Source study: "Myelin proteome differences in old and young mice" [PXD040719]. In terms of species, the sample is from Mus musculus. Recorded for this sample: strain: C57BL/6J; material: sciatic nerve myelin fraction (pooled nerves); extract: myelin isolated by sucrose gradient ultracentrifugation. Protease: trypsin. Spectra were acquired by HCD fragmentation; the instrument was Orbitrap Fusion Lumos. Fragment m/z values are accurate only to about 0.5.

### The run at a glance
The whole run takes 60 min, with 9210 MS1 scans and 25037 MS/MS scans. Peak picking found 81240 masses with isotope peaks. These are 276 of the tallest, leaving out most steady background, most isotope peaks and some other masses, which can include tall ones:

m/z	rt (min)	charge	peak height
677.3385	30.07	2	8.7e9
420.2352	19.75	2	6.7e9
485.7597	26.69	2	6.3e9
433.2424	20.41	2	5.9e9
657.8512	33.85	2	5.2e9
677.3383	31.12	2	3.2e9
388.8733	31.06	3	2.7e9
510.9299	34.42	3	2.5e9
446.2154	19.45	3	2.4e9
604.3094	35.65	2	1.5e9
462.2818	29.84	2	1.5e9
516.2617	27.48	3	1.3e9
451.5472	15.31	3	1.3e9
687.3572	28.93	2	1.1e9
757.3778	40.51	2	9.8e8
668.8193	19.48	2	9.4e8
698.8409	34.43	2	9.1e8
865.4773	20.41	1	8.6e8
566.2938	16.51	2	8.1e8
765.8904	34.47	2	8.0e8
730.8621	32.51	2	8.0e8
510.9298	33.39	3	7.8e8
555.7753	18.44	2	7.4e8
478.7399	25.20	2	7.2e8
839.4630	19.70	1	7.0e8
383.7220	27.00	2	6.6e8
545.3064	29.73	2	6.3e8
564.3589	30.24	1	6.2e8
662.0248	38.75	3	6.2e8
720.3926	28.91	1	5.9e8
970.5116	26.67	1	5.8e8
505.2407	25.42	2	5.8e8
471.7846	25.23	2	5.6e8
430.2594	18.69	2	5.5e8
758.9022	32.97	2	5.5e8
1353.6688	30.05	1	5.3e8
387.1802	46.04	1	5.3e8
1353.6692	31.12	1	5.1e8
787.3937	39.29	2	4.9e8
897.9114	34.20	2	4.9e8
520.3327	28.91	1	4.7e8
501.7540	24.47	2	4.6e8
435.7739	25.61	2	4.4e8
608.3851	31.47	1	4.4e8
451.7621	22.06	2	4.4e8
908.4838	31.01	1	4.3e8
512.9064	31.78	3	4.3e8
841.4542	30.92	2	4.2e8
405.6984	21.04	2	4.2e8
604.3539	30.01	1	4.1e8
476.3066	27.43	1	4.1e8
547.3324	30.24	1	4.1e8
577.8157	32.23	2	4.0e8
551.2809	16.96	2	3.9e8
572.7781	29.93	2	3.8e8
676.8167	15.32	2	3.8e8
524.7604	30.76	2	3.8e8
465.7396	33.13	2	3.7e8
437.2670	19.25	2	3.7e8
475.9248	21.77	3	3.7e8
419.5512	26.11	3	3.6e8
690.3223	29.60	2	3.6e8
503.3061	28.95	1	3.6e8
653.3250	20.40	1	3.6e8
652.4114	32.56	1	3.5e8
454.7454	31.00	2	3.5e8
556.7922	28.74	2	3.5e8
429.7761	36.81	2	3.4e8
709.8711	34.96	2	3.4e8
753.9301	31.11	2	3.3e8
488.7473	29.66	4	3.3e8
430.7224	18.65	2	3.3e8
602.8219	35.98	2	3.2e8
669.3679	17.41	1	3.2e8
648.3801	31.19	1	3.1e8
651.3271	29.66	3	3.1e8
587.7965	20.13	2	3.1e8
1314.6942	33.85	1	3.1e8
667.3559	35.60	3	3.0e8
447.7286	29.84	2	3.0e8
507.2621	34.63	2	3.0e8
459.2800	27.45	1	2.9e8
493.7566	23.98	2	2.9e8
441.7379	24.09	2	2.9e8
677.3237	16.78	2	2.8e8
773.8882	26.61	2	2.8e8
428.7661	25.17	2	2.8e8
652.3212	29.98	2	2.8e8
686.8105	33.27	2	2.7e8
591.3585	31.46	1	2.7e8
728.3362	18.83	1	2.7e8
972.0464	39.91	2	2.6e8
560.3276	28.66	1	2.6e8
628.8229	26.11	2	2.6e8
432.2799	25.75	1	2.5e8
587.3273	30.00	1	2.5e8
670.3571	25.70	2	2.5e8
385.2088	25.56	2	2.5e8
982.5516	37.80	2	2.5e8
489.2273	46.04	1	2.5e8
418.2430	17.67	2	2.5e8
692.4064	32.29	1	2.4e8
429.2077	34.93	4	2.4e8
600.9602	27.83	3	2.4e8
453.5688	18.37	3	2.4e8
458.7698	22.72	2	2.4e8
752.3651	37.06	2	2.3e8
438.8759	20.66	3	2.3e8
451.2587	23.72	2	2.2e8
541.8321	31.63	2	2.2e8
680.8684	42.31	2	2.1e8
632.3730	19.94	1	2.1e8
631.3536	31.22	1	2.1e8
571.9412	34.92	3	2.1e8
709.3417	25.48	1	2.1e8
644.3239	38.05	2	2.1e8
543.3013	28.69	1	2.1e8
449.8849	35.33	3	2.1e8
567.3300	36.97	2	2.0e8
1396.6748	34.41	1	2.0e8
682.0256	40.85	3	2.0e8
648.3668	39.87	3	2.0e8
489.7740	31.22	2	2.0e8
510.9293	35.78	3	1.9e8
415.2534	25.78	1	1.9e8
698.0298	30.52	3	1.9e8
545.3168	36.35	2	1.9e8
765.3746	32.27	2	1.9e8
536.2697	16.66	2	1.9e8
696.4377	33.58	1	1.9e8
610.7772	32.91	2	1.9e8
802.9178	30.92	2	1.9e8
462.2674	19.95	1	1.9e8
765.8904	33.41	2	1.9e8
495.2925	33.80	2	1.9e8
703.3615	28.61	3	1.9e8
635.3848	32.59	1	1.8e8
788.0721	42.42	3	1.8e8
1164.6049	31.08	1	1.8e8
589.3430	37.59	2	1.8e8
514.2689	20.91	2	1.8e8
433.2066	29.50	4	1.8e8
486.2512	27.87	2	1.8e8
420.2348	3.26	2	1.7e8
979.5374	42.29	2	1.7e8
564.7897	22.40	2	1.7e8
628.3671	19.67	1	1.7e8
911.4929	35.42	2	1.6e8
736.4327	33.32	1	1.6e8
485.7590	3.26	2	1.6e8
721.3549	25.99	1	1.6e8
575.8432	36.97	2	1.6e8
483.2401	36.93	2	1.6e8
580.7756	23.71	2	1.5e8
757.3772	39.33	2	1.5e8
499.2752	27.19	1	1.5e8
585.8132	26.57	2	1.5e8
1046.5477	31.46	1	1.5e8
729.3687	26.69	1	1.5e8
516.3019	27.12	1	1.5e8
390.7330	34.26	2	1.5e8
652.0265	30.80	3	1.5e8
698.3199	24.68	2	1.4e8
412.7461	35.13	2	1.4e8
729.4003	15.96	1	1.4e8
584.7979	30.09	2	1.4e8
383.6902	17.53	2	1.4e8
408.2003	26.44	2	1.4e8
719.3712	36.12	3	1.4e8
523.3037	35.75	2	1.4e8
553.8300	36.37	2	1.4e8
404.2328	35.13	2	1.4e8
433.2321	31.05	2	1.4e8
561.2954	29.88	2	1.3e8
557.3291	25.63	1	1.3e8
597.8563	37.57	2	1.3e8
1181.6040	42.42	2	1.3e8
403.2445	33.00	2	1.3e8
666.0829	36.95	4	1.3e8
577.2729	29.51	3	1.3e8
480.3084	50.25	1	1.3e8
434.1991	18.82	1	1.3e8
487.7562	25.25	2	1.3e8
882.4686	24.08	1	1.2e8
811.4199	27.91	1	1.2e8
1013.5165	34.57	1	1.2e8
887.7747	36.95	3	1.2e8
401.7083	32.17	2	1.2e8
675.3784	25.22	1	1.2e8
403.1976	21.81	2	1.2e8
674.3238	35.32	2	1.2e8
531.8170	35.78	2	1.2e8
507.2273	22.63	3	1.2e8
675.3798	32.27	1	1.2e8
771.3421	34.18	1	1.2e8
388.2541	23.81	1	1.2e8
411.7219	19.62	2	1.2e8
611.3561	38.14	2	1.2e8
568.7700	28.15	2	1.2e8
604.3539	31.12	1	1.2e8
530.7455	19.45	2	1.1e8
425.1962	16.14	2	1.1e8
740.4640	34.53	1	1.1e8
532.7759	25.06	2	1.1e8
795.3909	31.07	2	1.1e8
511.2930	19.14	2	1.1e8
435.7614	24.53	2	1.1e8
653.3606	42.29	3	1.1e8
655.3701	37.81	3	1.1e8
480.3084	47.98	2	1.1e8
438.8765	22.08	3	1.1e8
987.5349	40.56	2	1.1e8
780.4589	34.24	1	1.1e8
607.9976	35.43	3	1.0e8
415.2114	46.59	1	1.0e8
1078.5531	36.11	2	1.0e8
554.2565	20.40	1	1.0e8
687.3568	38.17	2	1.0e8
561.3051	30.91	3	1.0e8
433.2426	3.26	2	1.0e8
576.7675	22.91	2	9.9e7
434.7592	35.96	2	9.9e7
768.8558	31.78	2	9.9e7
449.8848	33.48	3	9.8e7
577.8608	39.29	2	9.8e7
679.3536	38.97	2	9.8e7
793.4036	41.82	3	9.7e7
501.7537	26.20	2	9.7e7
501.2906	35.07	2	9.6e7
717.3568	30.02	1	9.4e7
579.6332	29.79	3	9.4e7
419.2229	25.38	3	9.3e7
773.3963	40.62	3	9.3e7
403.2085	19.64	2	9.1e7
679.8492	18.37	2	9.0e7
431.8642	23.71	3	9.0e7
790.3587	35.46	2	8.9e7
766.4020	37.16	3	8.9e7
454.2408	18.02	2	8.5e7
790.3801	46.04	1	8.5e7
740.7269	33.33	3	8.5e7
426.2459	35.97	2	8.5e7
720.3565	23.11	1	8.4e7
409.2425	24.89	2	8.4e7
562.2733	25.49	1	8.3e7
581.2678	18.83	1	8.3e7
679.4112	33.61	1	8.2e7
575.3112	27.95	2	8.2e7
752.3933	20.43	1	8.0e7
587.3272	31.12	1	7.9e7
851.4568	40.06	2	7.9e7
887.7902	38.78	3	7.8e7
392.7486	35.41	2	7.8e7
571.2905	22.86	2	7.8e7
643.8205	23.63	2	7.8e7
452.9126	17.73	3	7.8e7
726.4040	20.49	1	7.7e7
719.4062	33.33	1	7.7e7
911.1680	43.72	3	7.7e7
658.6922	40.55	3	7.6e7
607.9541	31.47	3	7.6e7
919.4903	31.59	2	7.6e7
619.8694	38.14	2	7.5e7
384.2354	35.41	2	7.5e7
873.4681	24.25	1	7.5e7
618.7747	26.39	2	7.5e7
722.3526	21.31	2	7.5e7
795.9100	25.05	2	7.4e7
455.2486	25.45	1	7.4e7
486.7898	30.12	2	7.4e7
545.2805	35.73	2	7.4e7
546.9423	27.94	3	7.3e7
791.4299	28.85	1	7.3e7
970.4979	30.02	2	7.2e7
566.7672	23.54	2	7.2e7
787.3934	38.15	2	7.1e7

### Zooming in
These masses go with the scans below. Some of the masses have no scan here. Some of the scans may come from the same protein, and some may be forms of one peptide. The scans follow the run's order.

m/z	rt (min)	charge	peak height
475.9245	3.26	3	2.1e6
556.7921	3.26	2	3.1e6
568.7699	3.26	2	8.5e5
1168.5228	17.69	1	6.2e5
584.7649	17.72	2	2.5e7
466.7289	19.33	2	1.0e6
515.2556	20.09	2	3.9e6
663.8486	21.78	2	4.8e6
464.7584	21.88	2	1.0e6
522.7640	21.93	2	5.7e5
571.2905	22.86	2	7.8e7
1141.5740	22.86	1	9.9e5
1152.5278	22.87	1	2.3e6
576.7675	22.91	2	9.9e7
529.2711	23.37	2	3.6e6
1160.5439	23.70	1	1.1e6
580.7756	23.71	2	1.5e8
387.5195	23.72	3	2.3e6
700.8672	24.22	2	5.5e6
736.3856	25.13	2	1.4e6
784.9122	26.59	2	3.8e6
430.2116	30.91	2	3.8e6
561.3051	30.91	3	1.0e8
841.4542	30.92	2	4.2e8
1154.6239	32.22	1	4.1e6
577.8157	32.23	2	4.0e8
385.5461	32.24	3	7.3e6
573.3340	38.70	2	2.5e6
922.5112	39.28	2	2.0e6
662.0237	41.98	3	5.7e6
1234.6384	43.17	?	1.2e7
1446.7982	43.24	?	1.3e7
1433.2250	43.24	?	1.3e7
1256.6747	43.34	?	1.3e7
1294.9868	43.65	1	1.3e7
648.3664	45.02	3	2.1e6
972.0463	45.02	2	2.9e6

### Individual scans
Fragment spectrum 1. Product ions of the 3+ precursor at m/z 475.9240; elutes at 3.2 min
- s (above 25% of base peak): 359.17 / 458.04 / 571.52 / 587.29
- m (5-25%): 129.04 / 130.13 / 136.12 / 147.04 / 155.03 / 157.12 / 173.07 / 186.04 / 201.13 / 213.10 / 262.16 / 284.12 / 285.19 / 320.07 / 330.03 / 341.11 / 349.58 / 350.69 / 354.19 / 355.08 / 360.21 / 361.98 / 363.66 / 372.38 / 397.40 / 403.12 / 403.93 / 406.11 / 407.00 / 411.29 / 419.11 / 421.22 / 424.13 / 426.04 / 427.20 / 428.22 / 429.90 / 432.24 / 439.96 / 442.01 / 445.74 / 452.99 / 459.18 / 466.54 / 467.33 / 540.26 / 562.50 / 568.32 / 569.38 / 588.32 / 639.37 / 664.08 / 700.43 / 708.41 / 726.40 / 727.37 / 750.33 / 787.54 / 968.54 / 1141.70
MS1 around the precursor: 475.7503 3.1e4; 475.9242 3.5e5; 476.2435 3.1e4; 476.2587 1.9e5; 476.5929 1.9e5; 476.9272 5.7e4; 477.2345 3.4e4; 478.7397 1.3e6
Putative peptide: VGKPGEASIEVPDK - confident, 99%
Source protein: Periaxin (Prx, O55103)
Peaks accounted for: 129.04 (a2 or y1-H2O), 147.04 (y1), 157.12 (b2), 262.16 (y2), 320.07 (b7^2+), 350.69 (y6^2+), 359.17 (y3), 360.21 (y3 iso1), 363.66 (b8^2+), 411.29 (a5 or b9-H2O^2+), 429.90 (y8^2+), 568.32 (b6), 571.52 (y11^2+), 587.29 (y5), 588.32 (y5 iso1), 639.37 (b7), 664.08 (y13^2+), 700.43 (y6), 708.41 (b8-H2O), 726.40 (b8), 727.37 (b8 iso1), 787.54 (y7), 968.54 (b10), 1141.70 (y11)

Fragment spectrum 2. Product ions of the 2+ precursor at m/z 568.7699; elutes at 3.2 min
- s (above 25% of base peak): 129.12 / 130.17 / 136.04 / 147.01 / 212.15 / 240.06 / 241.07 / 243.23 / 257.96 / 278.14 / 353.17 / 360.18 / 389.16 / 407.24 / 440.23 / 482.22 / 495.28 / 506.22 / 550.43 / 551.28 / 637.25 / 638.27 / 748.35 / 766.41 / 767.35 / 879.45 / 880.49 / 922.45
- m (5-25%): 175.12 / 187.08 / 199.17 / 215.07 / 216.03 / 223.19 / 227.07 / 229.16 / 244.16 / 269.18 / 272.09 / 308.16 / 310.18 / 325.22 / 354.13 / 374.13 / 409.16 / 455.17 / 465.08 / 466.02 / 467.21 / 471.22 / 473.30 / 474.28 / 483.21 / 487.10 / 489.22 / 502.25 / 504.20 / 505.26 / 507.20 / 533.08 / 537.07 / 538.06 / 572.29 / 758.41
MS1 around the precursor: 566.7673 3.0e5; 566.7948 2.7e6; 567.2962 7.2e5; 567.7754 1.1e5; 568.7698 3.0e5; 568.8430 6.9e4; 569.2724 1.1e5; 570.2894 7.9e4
Putative peptide: EQLEMVEMK - confident, 99%
Source protein: Periaxin (Prx, O55103)
Peaks accounted for: 129.12 (y1-H2O), 147.01 (y1), 240.06 (b2-H2O), 257.96 (b2), 278.14 (y2), 353.17 (b3-H2O), 407.24 (y3), 440.23 (y7^2+), 482.22 (b4-H2O), 489.22 (y4-NH3), 504.20 (y8^2+), 506.22 (y4), 507.20 (y4 iso1), 637.25 (y5), 638.27 (y5 iso1), 748.35 (y6-H2O), 766.41 (y6), 767.35 (y6 iso1), 879.45 (y7), 880.49 (y7 iso1)

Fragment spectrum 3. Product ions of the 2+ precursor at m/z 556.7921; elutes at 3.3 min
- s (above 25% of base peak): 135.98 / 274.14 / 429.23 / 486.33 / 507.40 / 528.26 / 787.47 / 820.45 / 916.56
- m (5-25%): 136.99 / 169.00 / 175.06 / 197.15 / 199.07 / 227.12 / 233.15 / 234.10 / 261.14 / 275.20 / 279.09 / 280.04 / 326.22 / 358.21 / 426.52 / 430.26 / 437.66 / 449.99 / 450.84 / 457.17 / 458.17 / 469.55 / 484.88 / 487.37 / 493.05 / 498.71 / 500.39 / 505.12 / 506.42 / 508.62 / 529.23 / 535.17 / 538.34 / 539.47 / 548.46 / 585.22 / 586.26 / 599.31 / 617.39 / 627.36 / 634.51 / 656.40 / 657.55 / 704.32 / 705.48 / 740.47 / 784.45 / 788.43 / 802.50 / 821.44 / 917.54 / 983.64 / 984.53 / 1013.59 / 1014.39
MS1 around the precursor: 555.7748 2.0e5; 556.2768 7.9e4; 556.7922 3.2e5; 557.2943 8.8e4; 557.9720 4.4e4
Putative peptide: VPEMAVPDVR - confident, 99%
Source protein: Periaxin (Prx, O55103)
Peaks accounted for: 175.06 (y1), 197.15 (b2), 274.14 (y2), 326.22 (b3), 429.23 (a4), 457.17 (b4), 486.33 (y4), 487.37 (y4 iso1), 507.40 (y9^2+), 528.26 (b5), 529.23 (b5 iso1), 585.22 (y5), 586.26 (y5 iso1), 599.31 (a6), 627.36 (b6), 656.40 (y6), 657.55 (y6 iso1), 787.47 (y7), 788.43 (y7 iso1), 916.56 (y8), 917.54 (y8 iso1), 1013.59 (y9)

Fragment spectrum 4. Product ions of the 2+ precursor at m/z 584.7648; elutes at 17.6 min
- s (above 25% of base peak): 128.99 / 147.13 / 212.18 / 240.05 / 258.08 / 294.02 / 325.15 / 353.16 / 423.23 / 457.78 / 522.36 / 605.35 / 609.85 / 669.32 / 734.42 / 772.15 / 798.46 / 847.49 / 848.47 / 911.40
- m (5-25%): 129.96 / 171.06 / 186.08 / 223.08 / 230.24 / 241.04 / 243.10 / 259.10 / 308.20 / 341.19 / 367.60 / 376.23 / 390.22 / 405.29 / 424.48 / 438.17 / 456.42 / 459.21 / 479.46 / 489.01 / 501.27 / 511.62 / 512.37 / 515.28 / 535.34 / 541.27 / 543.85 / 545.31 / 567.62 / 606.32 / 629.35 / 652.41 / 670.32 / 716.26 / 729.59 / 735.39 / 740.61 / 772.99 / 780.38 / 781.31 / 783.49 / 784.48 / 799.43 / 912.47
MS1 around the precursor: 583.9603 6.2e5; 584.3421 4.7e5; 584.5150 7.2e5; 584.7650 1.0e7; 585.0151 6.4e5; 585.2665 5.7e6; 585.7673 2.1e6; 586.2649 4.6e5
Against scan 2, the neutral mass is about 31.99 Da heavier. The peaks in common include scan 2's b2 and y1. Moved by the same mass, divided by the ion's charge: that scan's y5 to 669.32, y6 to 798.46, y7 to 911.40, y7^2+ to 456.42.
Putative peptide: EQLEM[+15.9949]VEM[+15.9949]K - confident, 99%
Source protein: Periaxin (Prx, O55103)
Peaks accounted for: 147.13 (y1), 240.05 (b2-H2O), 258.08 (b2), 294.02 (y2), 353.16 (b3-H2O), 423.23 (y3), 456.42 (y7^2+), 522.36 (y4), 629.35 (b5-H2O), 669.32 (y5), 670.32 (y5 iso1), 780.38 (y6-H2O), 798.46 (y6), 799.43 (y6 iso1), 911.40 (y7), 912.47 (y7 iso1)

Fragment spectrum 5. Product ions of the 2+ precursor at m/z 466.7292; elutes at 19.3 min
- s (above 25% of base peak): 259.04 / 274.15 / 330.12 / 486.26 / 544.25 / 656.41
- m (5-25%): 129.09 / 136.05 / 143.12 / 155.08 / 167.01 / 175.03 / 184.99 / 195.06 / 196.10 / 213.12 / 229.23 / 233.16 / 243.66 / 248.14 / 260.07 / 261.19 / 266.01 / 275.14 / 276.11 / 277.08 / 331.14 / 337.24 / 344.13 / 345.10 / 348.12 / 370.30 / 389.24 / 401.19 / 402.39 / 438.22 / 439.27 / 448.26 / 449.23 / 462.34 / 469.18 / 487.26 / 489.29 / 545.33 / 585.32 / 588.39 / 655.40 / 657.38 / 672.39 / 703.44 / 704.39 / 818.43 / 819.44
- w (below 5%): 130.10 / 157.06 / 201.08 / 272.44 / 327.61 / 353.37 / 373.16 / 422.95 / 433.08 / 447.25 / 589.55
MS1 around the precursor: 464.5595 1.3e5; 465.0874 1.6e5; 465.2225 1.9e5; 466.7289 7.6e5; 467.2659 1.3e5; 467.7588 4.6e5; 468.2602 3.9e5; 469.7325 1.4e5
Against scan 3, the neutral mass is about 180.13 Da lighter. The peaks in common include that scan's y1, y2, y4, y5 and y6. Moved by the same mass: scan 3's b4 to 277.08 (b2 here), b5 to 348.12 (b3 here), b6 to 447.25 (b4 here).
Putative peptide: EM[+15.9949]AVPDVR - confident, 99%
Source protein: Periaxin (Prx, O55103)
Peaks accounted for: 157.06 (y1-H2O), 175.03 (y1), 243.66 (y4^2+), 259.04 (b2-H2O), 274.15 (y2), 277.08 (b2), 330.12 (b3-H2O), 348.12 (b3), 389.24 (y3), 447.25 (b4), 469.18 (y4-NH3), 486.26 (y4), 487.26 (y4 iso1), 544.25 (b5), 545.33 (b5 iso1), 585.32 (y5), 656.41 (y6), 657.38 (y6 iso1)

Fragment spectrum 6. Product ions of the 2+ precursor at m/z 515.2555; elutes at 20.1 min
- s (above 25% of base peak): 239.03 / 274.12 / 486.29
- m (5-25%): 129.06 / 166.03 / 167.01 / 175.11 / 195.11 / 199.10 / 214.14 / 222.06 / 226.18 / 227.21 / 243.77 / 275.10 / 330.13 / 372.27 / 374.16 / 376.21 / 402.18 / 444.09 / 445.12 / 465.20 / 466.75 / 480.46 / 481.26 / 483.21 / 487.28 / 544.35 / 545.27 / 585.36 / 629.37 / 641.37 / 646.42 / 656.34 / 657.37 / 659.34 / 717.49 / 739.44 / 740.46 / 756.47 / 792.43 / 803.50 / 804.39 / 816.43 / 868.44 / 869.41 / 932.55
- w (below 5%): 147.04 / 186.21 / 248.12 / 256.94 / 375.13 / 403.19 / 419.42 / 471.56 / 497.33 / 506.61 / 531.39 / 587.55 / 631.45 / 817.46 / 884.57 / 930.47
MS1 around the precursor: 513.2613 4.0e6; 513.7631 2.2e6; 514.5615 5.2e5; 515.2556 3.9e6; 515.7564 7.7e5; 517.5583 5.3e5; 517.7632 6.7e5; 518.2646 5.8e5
Relative to scan 5, this peptide measures about 97.05 Da heavier. Shared peaks include scan 5's y1, y2, y4, y4^2+, y5 and y6. Shifted by that mass: that scan's b2 to 374.16 (b3 here), b3 to 445.12 (b4 here), b4 to 544.35 (b5 here), b5 to 641.37 (b6 here).
Putative peptide: PEM[+15.9949]AVPDVR - confident, 99%
Source protein: Periaxin (Prx, O55103)
Peaks accounted for: 175.11 (y1), 199.10 (a2), 227.21 (b2), 243.77 (y4^2+), 274.12 (y2), 372.27 (y3-NH3), 374.16 (b3), 375.13 (b3 iso1), 402.18 (y7^2+), 445.12 (b4), 466.75 (y8^2+), 486.29 (y4), 544.35 (b5), 545.27 (b5 iso1), 585.36 (y5), 641.37 (b6), 656.34 (y6), 657.37 (y6 iso1), 756.47 (b7), 803.50 (y7), 804.39 (y7 iso1), 932.55 (y8)

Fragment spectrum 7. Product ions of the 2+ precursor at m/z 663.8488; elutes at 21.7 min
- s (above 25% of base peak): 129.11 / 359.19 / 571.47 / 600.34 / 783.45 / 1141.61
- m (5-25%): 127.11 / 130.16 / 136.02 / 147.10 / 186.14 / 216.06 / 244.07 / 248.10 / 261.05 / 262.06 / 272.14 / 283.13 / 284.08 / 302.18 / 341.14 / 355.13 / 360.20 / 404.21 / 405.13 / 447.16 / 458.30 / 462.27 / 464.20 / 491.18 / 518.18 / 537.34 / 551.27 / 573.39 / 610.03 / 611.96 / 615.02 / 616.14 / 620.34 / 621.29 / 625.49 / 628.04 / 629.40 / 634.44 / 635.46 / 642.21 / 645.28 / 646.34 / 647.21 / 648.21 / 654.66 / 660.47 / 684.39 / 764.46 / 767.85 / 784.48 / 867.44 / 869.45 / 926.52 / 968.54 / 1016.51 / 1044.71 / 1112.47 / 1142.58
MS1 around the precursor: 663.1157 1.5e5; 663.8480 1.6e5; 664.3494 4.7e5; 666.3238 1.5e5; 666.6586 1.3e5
Compared with scan 1, this peptide measures about 99.07 Da lighter. Recurring here: scan 1's y1, y3, y11 and y11^2+. Moved by the same mass: that scan's b10 to 869.45 (b9 here).
Putative peptide: GKPGEASIEVPDK - confident, 99%
Source protein: Periaxin (Prx, O55103)
Peaks accounted for: 129.11 (y1-H2O), 147.10 (y1), 186.14 (b2), 244.07 (y2-H2O), 283.13 (b3), 359.19 (y3), 360.20 (y3 iso1), 458.30 (y4), 571.47 (y11^2+), 635.46 (y12^2+), 654.66 (precursor-H2O^2+), 869.45 (b9), 968.54 (b10), 1141.61 (y11), 1142.58 (y11 iso1)

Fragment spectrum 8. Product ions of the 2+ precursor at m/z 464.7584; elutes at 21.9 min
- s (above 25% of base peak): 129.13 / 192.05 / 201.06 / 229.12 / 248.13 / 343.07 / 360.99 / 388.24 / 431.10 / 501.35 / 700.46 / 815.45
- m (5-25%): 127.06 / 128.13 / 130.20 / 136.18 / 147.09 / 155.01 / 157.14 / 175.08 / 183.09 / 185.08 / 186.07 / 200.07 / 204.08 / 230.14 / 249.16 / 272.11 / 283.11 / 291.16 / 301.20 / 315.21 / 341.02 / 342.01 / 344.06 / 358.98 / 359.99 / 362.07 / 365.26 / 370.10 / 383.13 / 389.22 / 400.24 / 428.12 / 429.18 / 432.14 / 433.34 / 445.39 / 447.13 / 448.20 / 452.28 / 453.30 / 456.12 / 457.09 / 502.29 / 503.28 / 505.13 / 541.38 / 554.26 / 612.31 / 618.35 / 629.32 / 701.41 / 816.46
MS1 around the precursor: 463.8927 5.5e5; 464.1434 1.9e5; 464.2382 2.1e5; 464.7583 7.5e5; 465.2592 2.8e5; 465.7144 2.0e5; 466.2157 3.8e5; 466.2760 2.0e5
Putative peptide: LDAQLPSGK - confident, 99%
Source protein: Periaxin (Prx, O55103)
Peaks accounted for: 129.13 (y1-H2O), 147.09 (y1), 201.06 (a2), 204.08 (y2), 229.12 (b2), 272.11 (a3), 291.16 (y3), 315.21 (y6^2+), 388.24 (y4), 389.22 (y4 iso1), 501.35 (y5), 502.29 (y5 iso1), 541.38 (b5), 612.31 (y6-NH3), 629.32 (y6), 700.46 (y7), 701.41 (y7 iso1), 815.45 (y8), 816.46 (y8 iso1)

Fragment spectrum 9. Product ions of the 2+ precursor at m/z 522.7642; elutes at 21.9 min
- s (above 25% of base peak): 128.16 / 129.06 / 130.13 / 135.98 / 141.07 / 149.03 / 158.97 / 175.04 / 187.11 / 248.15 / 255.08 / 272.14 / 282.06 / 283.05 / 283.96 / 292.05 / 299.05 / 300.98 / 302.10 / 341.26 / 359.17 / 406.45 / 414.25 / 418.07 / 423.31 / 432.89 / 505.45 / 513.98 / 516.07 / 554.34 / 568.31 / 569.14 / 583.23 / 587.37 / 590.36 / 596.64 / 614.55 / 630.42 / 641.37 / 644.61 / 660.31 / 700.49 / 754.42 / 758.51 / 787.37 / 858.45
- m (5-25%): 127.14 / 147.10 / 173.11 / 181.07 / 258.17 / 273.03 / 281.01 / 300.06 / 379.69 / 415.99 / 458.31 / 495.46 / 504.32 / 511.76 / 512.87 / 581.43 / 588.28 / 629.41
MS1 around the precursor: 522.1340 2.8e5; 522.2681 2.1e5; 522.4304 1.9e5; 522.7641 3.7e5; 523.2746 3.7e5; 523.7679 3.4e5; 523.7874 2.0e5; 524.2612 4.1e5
Against scan 7, the neutral mass is about 282.17 Da lighter. Shared peaks include scan 7's y1, y3 and y4.
Putative peptide: GEASIEVPDK - confident, 99%
Source protein: Periaxin (Prx, O55103)
Peaks accounted for: 147.10 (y1), 187.11 (b2), 258.17 (b3), 359.17 (y3), 458.31 (y4), 513.98 (precursor-H2O^2+), 587.37 (y5), 588.28 (y5 iso1), 700.49 (y6), 787.37 (y7), 858.45 (y8)

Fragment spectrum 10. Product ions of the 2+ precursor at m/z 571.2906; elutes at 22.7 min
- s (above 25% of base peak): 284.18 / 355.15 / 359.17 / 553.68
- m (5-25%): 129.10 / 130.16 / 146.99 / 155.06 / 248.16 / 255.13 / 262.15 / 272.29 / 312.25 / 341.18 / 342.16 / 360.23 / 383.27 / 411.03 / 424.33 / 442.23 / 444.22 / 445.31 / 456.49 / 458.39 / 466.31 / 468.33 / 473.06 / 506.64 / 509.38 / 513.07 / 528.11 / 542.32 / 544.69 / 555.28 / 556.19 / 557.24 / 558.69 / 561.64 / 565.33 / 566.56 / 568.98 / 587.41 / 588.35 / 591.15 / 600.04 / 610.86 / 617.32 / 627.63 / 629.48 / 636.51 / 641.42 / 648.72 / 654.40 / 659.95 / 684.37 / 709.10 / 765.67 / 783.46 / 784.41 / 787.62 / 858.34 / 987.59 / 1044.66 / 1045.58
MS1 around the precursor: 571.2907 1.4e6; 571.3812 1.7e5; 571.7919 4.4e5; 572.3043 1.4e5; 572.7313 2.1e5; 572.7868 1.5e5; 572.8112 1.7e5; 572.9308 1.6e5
Relative to scan 9, this peptide measures about 97.05 Da heavier. Shared peaks include that scan's y1, y3, y4, y5, y7 and y8. Shifted by that mass: that scan's b2 to 284.18 (b3 here), b3 to 355.15 (b4 here).
Putative peptide: PGEASIEVPDK - confident, 99%
Source protein: Periaxin (Prx, O55103)
Peaks accounted for: 129.10 (y1-H2O), 130.16 (y1-NH3), 146.99 (y1), 155.06 (b2), 262.15 (y2), 284.18 (b3), 341.18 (y3-H2O), 355.15 (b4), 359.17 (y3), 360.23 (y3 iso1), 442.23 (b5), 458.39 (y4), 555.28 (b6), 587.41 (y5), 684.37 (b7), 783.46 (b8), 784.41 (b8 iso1), 787.62 (y7), 858.34 (y8), 987.59 (y9), 1044.66 (y10), 1045.58 (y10 iso1)

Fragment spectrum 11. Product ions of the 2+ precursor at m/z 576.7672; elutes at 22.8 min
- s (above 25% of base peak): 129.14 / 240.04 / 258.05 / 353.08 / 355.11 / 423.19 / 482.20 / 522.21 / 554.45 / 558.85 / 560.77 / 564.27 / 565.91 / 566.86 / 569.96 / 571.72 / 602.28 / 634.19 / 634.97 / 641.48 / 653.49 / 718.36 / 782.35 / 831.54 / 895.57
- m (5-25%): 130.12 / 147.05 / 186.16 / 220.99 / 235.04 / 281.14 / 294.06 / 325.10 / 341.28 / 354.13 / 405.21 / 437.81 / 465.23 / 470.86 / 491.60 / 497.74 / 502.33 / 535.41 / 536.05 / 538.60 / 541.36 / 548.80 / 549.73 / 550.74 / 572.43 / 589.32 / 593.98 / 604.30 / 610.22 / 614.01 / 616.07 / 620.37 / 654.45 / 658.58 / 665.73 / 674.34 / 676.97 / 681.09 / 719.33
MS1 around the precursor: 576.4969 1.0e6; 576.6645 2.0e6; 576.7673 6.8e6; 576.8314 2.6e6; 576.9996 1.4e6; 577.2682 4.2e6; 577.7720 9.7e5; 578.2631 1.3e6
Against scan 4, the neutral mass is about 16.00 Da lighter. The peaks in common include scan 4's b2, y1, y2, y3 and y4. Shifted by that mass: scan 4's y5 to 653.49, y6 to 782.35, y7 to 895.57.
Putative peptide: EQLEMVEM[+15.9949]K - confident, 99%
Source protein: Periaxin (Prx, O55103)
Peaks accounted for: 129.14 (y1-H2O), 147.05 (y1), 240.04 (b2-H2O), 258.05 (b2), 294.06 (y2), 353.08 (b3-H2O), 405.21 (y3-H2O), 423.19 (y3), 482.20 (b4-H2O), 522.21 (y4), 653.49 (y5), 654.45 (y5 iso1), 782.35 (y6), 895.57 (y7)

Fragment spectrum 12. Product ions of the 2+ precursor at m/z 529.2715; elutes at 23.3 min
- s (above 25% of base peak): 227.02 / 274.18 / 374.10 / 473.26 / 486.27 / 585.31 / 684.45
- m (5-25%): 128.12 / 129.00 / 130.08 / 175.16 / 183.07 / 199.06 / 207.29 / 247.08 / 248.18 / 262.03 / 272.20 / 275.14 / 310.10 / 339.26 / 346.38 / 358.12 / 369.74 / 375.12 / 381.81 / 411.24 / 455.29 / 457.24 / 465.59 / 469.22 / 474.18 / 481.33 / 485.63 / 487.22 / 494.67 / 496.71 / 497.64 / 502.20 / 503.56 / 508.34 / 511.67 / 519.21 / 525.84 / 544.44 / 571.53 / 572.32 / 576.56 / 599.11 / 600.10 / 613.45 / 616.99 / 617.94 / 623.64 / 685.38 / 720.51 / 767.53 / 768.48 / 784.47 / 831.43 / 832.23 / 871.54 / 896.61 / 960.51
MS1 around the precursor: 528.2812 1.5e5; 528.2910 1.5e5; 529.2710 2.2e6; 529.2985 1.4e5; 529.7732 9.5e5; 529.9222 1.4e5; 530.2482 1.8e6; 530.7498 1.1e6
Putative peptide: PEM[+15.9949]VVPDVR - confident, 99%
Source protein: Periaxin (Prx, O55103)
Peaks accounted for: 175.16 (y1), 199.06 (a2), 227.02 (b2), 274.18 (y2), 374.10 (b3), 375.12 (b3 iso1), 455.29 (b4-H2O), 469.22 (y4-NH3), 473.26 (b4), 474.18 (b4 iso1), 486.27 (y4), 487.22 (y4 iso1), 572.32 (b5), 585.31 (y5), 684.45 (y6), 685.38 (y6 iso1), 784.47 (b7), 831.43 (y7), 832.23 (y7 iso1), 960.51 (y8)

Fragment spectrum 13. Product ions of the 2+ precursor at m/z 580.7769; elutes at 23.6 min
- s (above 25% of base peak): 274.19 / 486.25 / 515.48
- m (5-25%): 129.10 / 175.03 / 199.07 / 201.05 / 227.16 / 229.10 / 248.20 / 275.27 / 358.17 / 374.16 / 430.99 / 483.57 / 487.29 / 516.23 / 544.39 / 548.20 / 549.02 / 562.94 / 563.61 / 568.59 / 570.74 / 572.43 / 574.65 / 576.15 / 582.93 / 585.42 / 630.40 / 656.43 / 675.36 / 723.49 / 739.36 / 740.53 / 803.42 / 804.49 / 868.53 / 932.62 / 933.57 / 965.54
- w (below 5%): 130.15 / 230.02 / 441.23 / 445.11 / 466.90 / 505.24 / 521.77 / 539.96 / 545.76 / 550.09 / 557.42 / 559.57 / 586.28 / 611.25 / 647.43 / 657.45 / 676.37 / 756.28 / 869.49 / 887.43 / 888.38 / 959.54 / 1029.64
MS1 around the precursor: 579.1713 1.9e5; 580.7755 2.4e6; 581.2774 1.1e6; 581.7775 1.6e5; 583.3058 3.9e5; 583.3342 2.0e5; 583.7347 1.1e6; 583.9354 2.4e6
Relative to scan 6, this peptide measures about 131.04 Da heavier. Shared peaks include that scan's y1, y2, y4, y5, y6, y7 and y8. Shifted by that mass: that scan's b2 to 358.17 (b3 here), b3 to 505.24 (b4 here), b4 to 576.15 (b5 here), b5 to 675.36 (b6 here), b7 to 887.43 (b8 here).
Putative peptide: MPEM[+15.9949]AVPDVR - confident, 99%
Source protein: Periaxin (Prx, O55103)
Peaks accounted for: 175.03 (y1), 201.05 (a2), 229.10 (b2), 274.19 (y2), 358.17 (b3), 486.25 (y4), 487.29 (y4 iso1), 505.24 (b4), 515.48 (y9^2+), 548.20 (a5), 576.15 (b5), 585.42 (y5), 656.43 (y6), 657.45 (y6 iso1), 675.36 (b6), 676.37 (b6 iso1), 803.42 (y7), 887.43 (b8), 932.62 (y8), 933.57 (y8 iso1), 1029.64 (y9)

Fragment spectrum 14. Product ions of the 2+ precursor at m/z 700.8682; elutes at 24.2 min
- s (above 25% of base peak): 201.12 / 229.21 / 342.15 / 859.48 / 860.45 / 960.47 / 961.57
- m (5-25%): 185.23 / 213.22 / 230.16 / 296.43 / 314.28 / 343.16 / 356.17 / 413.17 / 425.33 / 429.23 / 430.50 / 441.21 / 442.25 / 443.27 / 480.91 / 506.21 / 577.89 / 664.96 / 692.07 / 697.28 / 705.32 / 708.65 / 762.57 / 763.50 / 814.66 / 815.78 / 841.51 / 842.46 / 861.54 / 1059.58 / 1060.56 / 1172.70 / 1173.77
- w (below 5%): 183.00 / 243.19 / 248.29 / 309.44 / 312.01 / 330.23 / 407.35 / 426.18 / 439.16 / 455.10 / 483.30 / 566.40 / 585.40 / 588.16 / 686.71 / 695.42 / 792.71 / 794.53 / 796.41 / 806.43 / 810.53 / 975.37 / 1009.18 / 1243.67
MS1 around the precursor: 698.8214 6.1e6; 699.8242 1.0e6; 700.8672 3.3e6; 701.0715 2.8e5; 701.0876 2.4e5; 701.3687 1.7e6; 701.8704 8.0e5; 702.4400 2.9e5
Putative peptide: VELVTPGAQETEK - confident, 98%
Source protein: Periaxin (Prx, O55103)
Peaks accounted for: 201.12 (a2), 229.21 (b2), 314.28 (a3), 342.15 (b3), 413.17 (a4), 430.50 (y8^2+), 441.21 (b4), 442.25 (b4 iso1), 480.91 (y9^2+), 506.21 (y4), 692.07 (precursor-H2O^2+), 705.32 (y6), 762.57 (y7), 841.51 (y8-H2O), 842.46 (y8-NH3), 859.48 (y8), 860.45 (y8 iso1), 960.47 (y9), 1059.58 (y10), 1060.56 (y10 iso1), 1172.70 (y11)

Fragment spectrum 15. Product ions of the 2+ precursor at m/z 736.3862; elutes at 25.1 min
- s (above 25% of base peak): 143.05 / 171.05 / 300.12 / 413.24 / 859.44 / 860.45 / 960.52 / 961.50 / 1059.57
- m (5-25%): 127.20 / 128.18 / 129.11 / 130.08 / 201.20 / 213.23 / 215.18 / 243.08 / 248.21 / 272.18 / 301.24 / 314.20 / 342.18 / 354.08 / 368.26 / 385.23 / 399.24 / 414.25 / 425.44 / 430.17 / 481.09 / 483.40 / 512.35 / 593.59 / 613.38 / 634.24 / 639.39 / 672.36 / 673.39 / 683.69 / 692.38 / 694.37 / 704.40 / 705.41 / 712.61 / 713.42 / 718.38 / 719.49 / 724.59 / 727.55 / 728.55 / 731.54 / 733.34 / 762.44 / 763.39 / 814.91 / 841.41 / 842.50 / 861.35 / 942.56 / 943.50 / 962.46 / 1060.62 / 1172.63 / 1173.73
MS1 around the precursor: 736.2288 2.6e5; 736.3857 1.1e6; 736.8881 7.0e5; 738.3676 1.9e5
Relative to scan 14, this peptide measures about 71.04 Da heavier. Recurring here: scan 14's y6, y7, y8, y8^2+, y9, y10 and y11. Moved by the same mass: that scan's b2 to 300.12 (b3 here), b3 to 413.24 (b4 here), b4 to 512.35 (b5 here).
Putative peptide: AVELVTPGAQETEK - confident, 98%
Source protein: Periaxin (Prx, O55103)
Peaks accounted for: 129.11 (y1-H2O), 143.05 (a2), 171.05 (b2), 272.18 (a3), 300.12 (b3), 385.23 (a4), 413.24 (b4), 414.25 (b4 iso1), 430.17 (y8^2+), 512.35 (b5), 613.38 (b6), 634.24 (y5), 705.41 (y6), 727.55 (precursor-H2O^2+), 762.44 (y7), 763.39 (y7 iso1), 841.41 (y8-H2O), 859.44 (y8), 860.45 (y8 iso1), 942.56 (y9-H2O), 960.52 (y9), 961.50 (y9 iso1), 1059.57 (y10), 1060.62 (y10 iso1), 1172.63 (y11), 1173.73 (y11 iso1)

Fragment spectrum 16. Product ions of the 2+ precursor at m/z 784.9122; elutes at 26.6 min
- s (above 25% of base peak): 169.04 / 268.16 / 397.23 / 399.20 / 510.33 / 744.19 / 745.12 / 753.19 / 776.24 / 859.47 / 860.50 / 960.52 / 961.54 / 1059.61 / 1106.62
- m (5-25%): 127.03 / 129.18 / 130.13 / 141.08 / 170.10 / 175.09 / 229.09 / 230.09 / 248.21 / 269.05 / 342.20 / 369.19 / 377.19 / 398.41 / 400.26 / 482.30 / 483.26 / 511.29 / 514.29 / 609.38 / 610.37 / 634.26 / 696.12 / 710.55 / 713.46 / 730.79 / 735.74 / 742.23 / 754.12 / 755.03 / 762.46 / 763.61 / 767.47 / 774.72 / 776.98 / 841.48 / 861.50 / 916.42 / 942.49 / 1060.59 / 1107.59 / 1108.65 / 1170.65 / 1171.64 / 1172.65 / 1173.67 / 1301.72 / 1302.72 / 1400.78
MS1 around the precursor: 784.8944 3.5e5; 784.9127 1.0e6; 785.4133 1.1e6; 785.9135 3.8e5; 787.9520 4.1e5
Against scan 15, this peptide measures about 97.05 Da heavier. The peaks in common include that scan's y5, y7, y8, y9, y10 and y11. Moved by the same mass: scan 15's b2 to 268.16 (b3 here), b3 to 397.23 (b4 here), b4 to 510.33 (b5 here), b5 to 609.38 (b6 here), b6 to 710.55 (b7 here).
Putative peptide: PAVELVTPGAQETEK - confident, 98%
Source protein: Periaxin (Prx, O55103)
Peaks accounted for: 129.18 (y1-H2O), 141.08 (a2), 169.04 (b2), 268.16 (b3), 369.19 (a4), 377.19 (y3), 397.23 (b4), 398.41 (b4 iso1), 482.30 (a5), 510.33 (b5), 511.29 (b5 iso1), 609.38 (b6), 634.26 (y5), 710.55 (b7), 762.46 (y7), 776.24 (precursor-H2O^2+), 841.48 (y8-H2O), 859.47 (y8), 860.50 (y8 iso1), 942.49 (y9-H2O), 960.52 (y9), 961.54 (y9 iso1), 1059.61 (y10), 1060.59 (y10 iso1), 1172.65 (y11), 1173.67 (y11 iso1), 1301.72 (y12), 1302.72 (y12 iso1), 1400.78 (y13)

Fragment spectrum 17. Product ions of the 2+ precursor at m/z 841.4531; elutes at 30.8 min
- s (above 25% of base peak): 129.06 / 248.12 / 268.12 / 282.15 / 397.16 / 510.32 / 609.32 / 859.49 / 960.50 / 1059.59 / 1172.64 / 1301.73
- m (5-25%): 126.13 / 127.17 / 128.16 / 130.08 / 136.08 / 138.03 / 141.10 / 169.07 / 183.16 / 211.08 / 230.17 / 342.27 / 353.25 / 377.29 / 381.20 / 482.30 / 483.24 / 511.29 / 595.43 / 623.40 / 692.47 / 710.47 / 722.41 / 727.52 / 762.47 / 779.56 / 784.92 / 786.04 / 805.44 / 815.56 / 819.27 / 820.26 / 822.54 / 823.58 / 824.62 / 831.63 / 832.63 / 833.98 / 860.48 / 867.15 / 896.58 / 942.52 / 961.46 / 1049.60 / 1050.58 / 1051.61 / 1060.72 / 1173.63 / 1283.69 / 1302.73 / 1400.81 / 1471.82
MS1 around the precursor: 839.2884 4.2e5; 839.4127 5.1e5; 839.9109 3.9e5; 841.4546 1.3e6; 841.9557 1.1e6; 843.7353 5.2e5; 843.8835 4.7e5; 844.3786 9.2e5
Against scan 16, the neutral mass is about 113.08 Da heavier. Shared peaks include scan 16's y3, y7, y8, y9, y10, y11, y12 and y13. Moved by the same mass: scan 16's b2 to 282.15 (b3 here), b3 to 381.20 (b4 here), b4 to 510.32 (b5 here), b5 to 623.40 (b6 here), b6 to 722.41 (b7 here).
Putative peptide: IPAVELVTPGAQETEK - confident, 98%
Source protein: Periaxin (Prx, O55103)
Peaks accounted for: 129.06 (y1-H2O), 183.16 (a2), 211.08 (b2), 282.15 (b3), 353.25 (a4), 377.29 (y3), 381.20 (b4), 482.30 (a5), 510.32 (b5), 511.29 (b5 iso1), 595.43 (a6), 623.40 (b6), 722.41 (b7), 762.47 (y7), 784.92 (y15^2+), 805.44 (b8-H2O), 823.58 (b8), 824.62 (b8 iso1), 832.63 (precursor-H2O^2+), 859.49 (y8), 860.48 (y8 iso1), 942.52 (y9-H2O), 960.50 (y9), 961.46 (y9 iso1), 1059.59 (y10), 1060.72 (y10 iso1), 1172.64 (y11), 1173.63 (y11 iso1), 1283.69 (y12-H2O), 1301.73 (y12), 1302.73 (y12 iso1), 1400.81 (y13), 1471.82 (y14)

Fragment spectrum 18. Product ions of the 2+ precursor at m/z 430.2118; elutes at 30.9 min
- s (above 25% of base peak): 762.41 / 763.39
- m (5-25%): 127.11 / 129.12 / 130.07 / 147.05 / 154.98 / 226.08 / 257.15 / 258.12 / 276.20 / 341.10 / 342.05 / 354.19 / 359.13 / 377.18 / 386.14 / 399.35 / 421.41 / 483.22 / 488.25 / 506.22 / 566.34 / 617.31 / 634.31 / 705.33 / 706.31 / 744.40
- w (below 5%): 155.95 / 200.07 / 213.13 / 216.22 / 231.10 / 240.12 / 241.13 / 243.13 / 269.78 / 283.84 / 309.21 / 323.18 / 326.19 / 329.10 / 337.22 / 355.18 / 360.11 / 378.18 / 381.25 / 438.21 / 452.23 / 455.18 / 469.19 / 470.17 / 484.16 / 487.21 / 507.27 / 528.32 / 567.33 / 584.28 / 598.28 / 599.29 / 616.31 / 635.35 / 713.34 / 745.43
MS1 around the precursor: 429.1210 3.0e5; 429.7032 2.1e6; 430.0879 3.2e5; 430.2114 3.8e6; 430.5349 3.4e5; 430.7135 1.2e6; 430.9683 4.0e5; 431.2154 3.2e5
Against scan 14, this peptide measures about 541.31 Da lighter. Shared peaks include that scan's y4, y6 and y7.
Putative peptide: PGAQETEK - confident, 99%
Source protein: Periaxin (Prx, O55103)
Peaks accounted for: 127.11 (a2), 129.12 (y1-H2O), 147.05 (y1), 154.98 (b2), 226.08 (b3), 258.12 (y2-H2O), 276.20 (y2), 326.19 (a4), 337.22 (b4-NH3), 354.19 (b4), 355.18 (b4 iso1), 359.13 (y3-H2O), 377.18 (y3), 378.18 (y3 iso1), 421.41 (precursor-H2O^2+), 455.18 (a5), 483.22 (b5), 484.16 (b5 iso1), 488.25 (y4-H2O), 506.22 (y4), 507.27 (y4 iso1), 566.34 (b6-H2O), 584.28 (b6), 616.31 (y5-H2O), 617.31 (y5-NH3), 634.31 (y5), 635.35 (y5 iso1), 705.33 (y6), 706.31 (y6 iso1), 713.34 (b7), 744.40 (y7-H2O), 762.41 (y7), 763.39 (y7 iso1)

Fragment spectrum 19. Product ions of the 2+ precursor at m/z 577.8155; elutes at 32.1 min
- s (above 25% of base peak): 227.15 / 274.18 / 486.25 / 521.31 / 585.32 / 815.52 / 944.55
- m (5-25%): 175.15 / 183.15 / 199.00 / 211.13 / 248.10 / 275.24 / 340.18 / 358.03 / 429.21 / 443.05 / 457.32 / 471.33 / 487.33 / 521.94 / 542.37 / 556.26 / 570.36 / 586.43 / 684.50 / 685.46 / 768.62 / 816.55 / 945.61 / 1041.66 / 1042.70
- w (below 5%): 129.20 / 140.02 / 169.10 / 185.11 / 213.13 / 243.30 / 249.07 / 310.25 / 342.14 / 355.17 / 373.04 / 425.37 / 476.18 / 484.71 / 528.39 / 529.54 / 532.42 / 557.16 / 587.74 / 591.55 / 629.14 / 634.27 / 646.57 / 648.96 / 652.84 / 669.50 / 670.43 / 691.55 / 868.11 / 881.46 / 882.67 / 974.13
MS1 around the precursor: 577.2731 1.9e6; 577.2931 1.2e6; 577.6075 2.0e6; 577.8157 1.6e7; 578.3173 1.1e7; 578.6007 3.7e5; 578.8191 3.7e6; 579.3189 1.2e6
Against scan 12, this peptide measures about 97.09 Da heavier. Shared peaks include that scan's y1, y2, y4, y5 and y6. Moved by the same mass: that scan's b3 to 471.33 (b4 here), b4 to 570.36 (b5 here), b5 to 669.50 (b6 here), b7 to 881.46 (b8 here).
Putative peptide: IPEMVVPDVR - confident, 99%
Source protein: Periaxin (Prx, O55103)
Peaks accounted for: 175.15 (y1), 183.15 (a2), 211.13 (b2), 274.18 (y2), 340.18 (b3), 471.33 (b4), 486.25 (y4), 487.33 (y4 iso1), 521.31 (y9^2+), 542.37 (a5), 570.36 (b5), 585.32 (y5), 586.43 (y5 iso1), 669.50 (b6), 684.50 (y6), 685.46 (y6 iso1), 815.52 (y7), 816.55 (y7 iso1), 881.46 (b8), 944.55 (y8), 945.61 (y8 iso1), 1041.66 (y9), 1042.70 (y9 iso1)

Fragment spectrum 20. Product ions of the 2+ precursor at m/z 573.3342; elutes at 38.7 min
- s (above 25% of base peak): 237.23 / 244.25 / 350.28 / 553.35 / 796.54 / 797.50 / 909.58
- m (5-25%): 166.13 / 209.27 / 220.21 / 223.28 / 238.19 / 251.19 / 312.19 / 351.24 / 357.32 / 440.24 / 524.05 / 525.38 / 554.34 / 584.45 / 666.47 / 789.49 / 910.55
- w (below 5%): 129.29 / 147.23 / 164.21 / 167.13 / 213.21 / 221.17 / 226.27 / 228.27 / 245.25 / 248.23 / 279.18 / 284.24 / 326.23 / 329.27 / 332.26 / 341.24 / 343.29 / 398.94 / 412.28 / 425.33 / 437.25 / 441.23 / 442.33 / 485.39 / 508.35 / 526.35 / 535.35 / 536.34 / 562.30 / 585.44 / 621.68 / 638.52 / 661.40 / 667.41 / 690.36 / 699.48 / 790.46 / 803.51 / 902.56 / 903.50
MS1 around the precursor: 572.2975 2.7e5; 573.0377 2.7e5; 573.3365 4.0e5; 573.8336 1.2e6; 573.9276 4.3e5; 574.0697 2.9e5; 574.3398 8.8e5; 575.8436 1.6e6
Putative peptide: VHLPDVQLPK - probable, 90%
Source protein: Periaxin (Prx, O55103)
Peaks accounted for: 147.23 (y1), 209.27 (a2), 220.21 (b2-NH3), 226.27 (y2-H2O), 237.23 (b2), 244.25 (y2), 332.26 (b3-H2O), 350.28 (b3), 351.24 (b3 iso1), 357.32 (y3), 398.94 (y7^2+), 485.39 (y4), 524.05 (y9^2+), 562.30 (b5), 584.45 (y5), 585.44 (y5 iso1), 661.40 (b6), 699.48 (y6), 789.49 (b7), 790.46 (b7 iso1), 796.54 (y7), 797.50 (y7 iso1), 902.56 (b8), 903.50 (b8 iso1), 909.58 (y8), 910.55 (y8 iso1)

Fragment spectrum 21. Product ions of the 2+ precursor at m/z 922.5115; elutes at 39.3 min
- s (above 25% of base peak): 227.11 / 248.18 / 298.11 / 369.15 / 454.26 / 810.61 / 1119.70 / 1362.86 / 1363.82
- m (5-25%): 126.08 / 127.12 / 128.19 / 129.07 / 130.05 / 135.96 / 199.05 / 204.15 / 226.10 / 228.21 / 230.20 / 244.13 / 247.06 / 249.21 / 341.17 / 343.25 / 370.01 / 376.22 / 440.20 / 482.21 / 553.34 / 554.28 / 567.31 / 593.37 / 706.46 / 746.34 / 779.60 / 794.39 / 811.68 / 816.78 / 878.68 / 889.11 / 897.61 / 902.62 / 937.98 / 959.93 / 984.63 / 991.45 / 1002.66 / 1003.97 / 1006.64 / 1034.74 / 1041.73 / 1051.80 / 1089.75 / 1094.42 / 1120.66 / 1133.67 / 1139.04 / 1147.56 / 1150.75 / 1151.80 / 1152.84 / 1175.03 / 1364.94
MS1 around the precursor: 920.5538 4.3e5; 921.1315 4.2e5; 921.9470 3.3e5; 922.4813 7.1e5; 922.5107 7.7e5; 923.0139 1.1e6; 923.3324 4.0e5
Putative peptide: PEAAIPDVQLPEVQLPK - confident, 99%
Source protein: Periaxin (Prx, O55103)
Peaks accounted for: 129.07 (y1-H2O), 199.05 (a2), 226.10 (y2-H2O), 227.11 (b2), 244.13 (y2), 298.11 (b3), 341.17 (a4), 369.15 (b4), 370.01 (b4 iso1), 454.26 (a5), 482.21 (b5), 567.31 (y5-NH3), 810.61 (y7), 811.68 (y7 iso1), 1051.80 (y9), 1133.67 (y10-NH3), 1150.75 (y10), 1151.80 (y10 iso1), 1362.86 (y12), 1363.82 (y12 iso1)

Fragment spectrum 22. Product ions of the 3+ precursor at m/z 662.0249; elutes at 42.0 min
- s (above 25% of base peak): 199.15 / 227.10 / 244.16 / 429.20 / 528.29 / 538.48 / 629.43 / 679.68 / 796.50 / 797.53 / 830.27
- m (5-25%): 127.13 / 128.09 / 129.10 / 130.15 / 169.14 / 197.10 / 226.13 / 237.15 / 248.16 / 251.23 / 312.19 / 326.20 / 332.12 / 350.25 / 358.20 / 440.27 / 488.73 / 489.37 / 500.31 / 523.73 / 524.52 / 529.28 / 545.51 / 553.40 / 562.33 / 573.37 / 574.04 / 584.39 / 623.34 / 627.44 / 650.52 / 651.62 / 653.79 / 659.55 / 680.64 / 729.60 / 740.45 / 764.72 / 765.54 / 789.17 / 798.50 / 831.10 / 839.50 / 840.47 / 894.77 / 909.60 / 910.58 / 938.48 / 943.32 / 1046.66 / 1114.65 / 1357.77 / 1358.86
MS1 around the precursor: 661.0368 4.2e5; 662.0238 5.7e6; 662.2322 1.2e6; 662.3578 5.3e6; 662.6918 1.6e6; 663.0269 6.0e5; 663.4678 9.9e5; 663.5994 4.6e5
Relative to scan 20, this peptide measures about 838.40 Da heavier. Shared peaks include scan 20's y2, y5, y7, y8 and y9^2+.
Putative peptide: VPEMAVPDVHLPDVQLPK - confident, 99%
Source protein: Periaxin (Prx, O55103)
Peaks accounted for: 129.10 (y1-H2O), 169.14 (a2), 197.10 (b2), 244.16 (y2), 326.20 (b3), 429.20 (a4), 500.31 (a5), 523.73 (y9^2+), 528.29 (b5), 529.28 (b5 iso1), 538.48 (b10^2+), 573.37 (y10^2+), 584.39 (y5), 627.44 (b6), 629.43 (y17^3+), 679.68 (y12^2+), 764.72 (y14^2+), 796.50 (y7), 797.53 (y7 iso1), 830.27 (y15^2+), 839.50 (b8), 840.47 (b8 iso1), 894.77 (y16^2+), 909.60 (y8), 938.48 (b9), 943.32 (y17^2+), 1046.66 (y9), 1357.77 (y12), 1358.86 (y12 iso1)

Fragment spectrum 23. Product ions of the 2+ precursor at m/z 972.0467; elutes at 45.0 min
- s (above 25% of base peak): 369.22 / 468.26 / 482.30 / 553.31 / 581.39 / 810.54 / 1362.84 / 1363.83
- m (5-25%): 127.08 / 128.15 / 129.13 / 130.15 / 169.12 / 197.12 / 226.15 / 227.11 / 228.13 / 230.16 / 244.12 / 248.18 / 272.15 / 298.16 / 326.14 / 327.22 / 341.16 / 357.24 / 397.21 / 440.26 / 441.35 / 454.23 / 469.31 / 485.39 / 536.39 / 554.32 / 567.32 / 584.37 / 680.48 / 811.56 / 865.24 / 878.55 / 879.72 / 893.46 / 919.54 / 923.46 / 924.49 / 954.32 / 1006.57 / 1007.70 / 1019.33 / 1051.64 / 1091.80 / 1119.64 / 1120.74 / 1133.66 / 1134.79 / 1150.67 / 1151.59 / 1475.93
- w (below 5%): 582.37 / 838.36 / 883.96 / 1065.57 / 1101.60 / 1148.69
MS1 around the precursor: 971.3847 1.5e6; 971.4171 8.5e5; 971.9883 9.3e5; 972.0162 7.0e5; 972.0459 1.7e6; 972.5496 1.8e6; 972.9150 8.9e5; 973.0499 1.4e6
Compared with scan 21, this peptide measures about 99.07 Da heavier. Shared peaks include that scan's y2, y7, y9, y10 and y12. Shifted by that mass: scan 21's b2 to 326.14 (b3 here), b3 to 397.21 (b4 here), b4 to 468.26 (b5 here), b5 to 581.39 (b6 here).
Putative peptide: VPEAAIPDVQLPEVQLPK - confident, 99%
Source protein: Periaxin (Prx, O55103)
Peaks accounted for: 129.13 (y1-H2O), 130.15 (y1-NH3), 169.12 (a2), 197.12 (b2), 226.15 (y2-H2O), 227.11 (y2-NH3), 244.12 (y2), 298.16 (a3), 326.14 (b3), 357.24 (y3), 369.22 (a4), 397.21 (b4), 440.26 (a5), 468.26 (b5), 469.31 (b5 iso1), 485.39 (y4), 553.31 (a6), 567.32 (y5-NH3), 581.39 (b6), 582.37 (b6 iso1), 584.37 (y5), 810.54 (y7), 811.56 (y7 iso1), 923.46 (y8), 924.49 (y8 iso1), 1051.64 (y9), 1150.67 (y10), 1151.59 (y10 iso1), 1362.84 (y12), 1363.83 (y12 iso1), 1475.93 (y13)

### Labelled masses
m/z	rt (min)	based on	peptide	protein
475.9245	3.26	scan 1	VGKPGEASIEVPDK	Prx
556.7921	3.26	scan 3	VPEMAVPDVR	Prx
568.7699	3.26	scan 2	EQLEMVEMK	Prx
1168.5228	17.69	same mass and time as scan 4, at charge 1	EQLEM[+15.9949]VEM[+15.9949]K	Prx
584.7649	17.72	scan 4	EQLEM[+15.9949]VEM[+15.9949]K	Prx
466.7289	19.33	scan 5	EM[+15.9949]AVPDVR	Prx
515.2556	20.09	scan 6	PEM[+15.9949]AVPDVR	Prx
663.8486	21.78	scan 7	GKPGEASIEVPDK	Prx
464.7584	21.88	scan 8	LDAQLPSGK	Prx
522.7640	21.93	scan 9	GEASIEVPDK	Prx
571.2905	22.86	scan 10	PGEASIEVPDK	Prx
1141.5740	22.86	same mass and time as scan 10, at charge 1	PGEASIEVPDK	Prx
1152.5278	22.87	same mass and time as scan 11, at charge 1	EQLEMVEM[+15.9949]K	Prx
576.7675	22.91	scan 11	EQLEMVEM[+15.9949]K	Prx
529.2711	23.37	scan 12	PEM[+15.9949]VVPDVR	Prx
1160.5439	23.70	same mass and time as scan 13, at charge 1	MPEM[+15.9949]AVPDVR	Prx
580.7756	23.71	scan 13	MPEM[+15.9949]AVPDVR	Prx
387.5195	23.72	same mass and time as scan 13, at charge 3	MPEM[+15.9949]AVPDVR	Prx
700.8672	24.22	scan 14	VELVTPGAQETEK	Prx
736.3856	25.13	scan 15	AVELVTPGAQETEK	Prx
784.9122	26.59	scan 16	PAVELVTPGAQETEK	Prx
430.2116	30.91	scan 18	PGAQETEK	Prx
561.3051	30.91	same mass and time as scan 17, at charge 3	IPAVELVTPGAQETEK	Prx
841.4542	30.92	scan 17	IPAVELVTPGAQETEK	Prx
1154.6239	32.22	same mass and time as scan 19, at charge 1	IPEMVVPDVR	Prx
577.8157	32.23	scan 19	IPEMVVPDVR	Prx
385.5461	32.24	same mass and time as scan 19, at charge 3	IPEMVVPDVR	Prx
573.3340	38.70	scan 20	VHLPDVQLPK	Prx
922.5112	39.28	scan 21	PEAAIPDVQLPEVQLPK	Prx
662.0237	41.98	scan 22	VPEMAVPDVHLPDVQLPK	Prx
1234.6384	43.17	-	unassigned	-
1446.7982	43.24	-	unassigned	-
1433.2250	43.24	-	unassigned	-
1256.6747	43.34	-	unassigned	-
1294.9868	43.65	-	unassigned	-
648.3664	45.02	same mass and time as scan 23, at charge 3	VPEAAIPDVQLPEVQLPK	Prx
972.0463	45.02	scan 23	VPEAAIPDVQLPEVQLPK	Prx

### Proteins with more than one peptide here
- Scans 1, 2, 3, 4, 5, 6, 7, 8, 9, 10, 11, 12, 13, 14, 15, 16, 17, 18, 19, 20, 21, 22 and 23: 21 peptides of Periaxin (Prx, O55103). These scans cover residues 456-473, 482-491, 521-530, 539-556, 570-579, 622-631, 764-777, 864-872, 946-954 and 1042-1057 of its 1391 residues.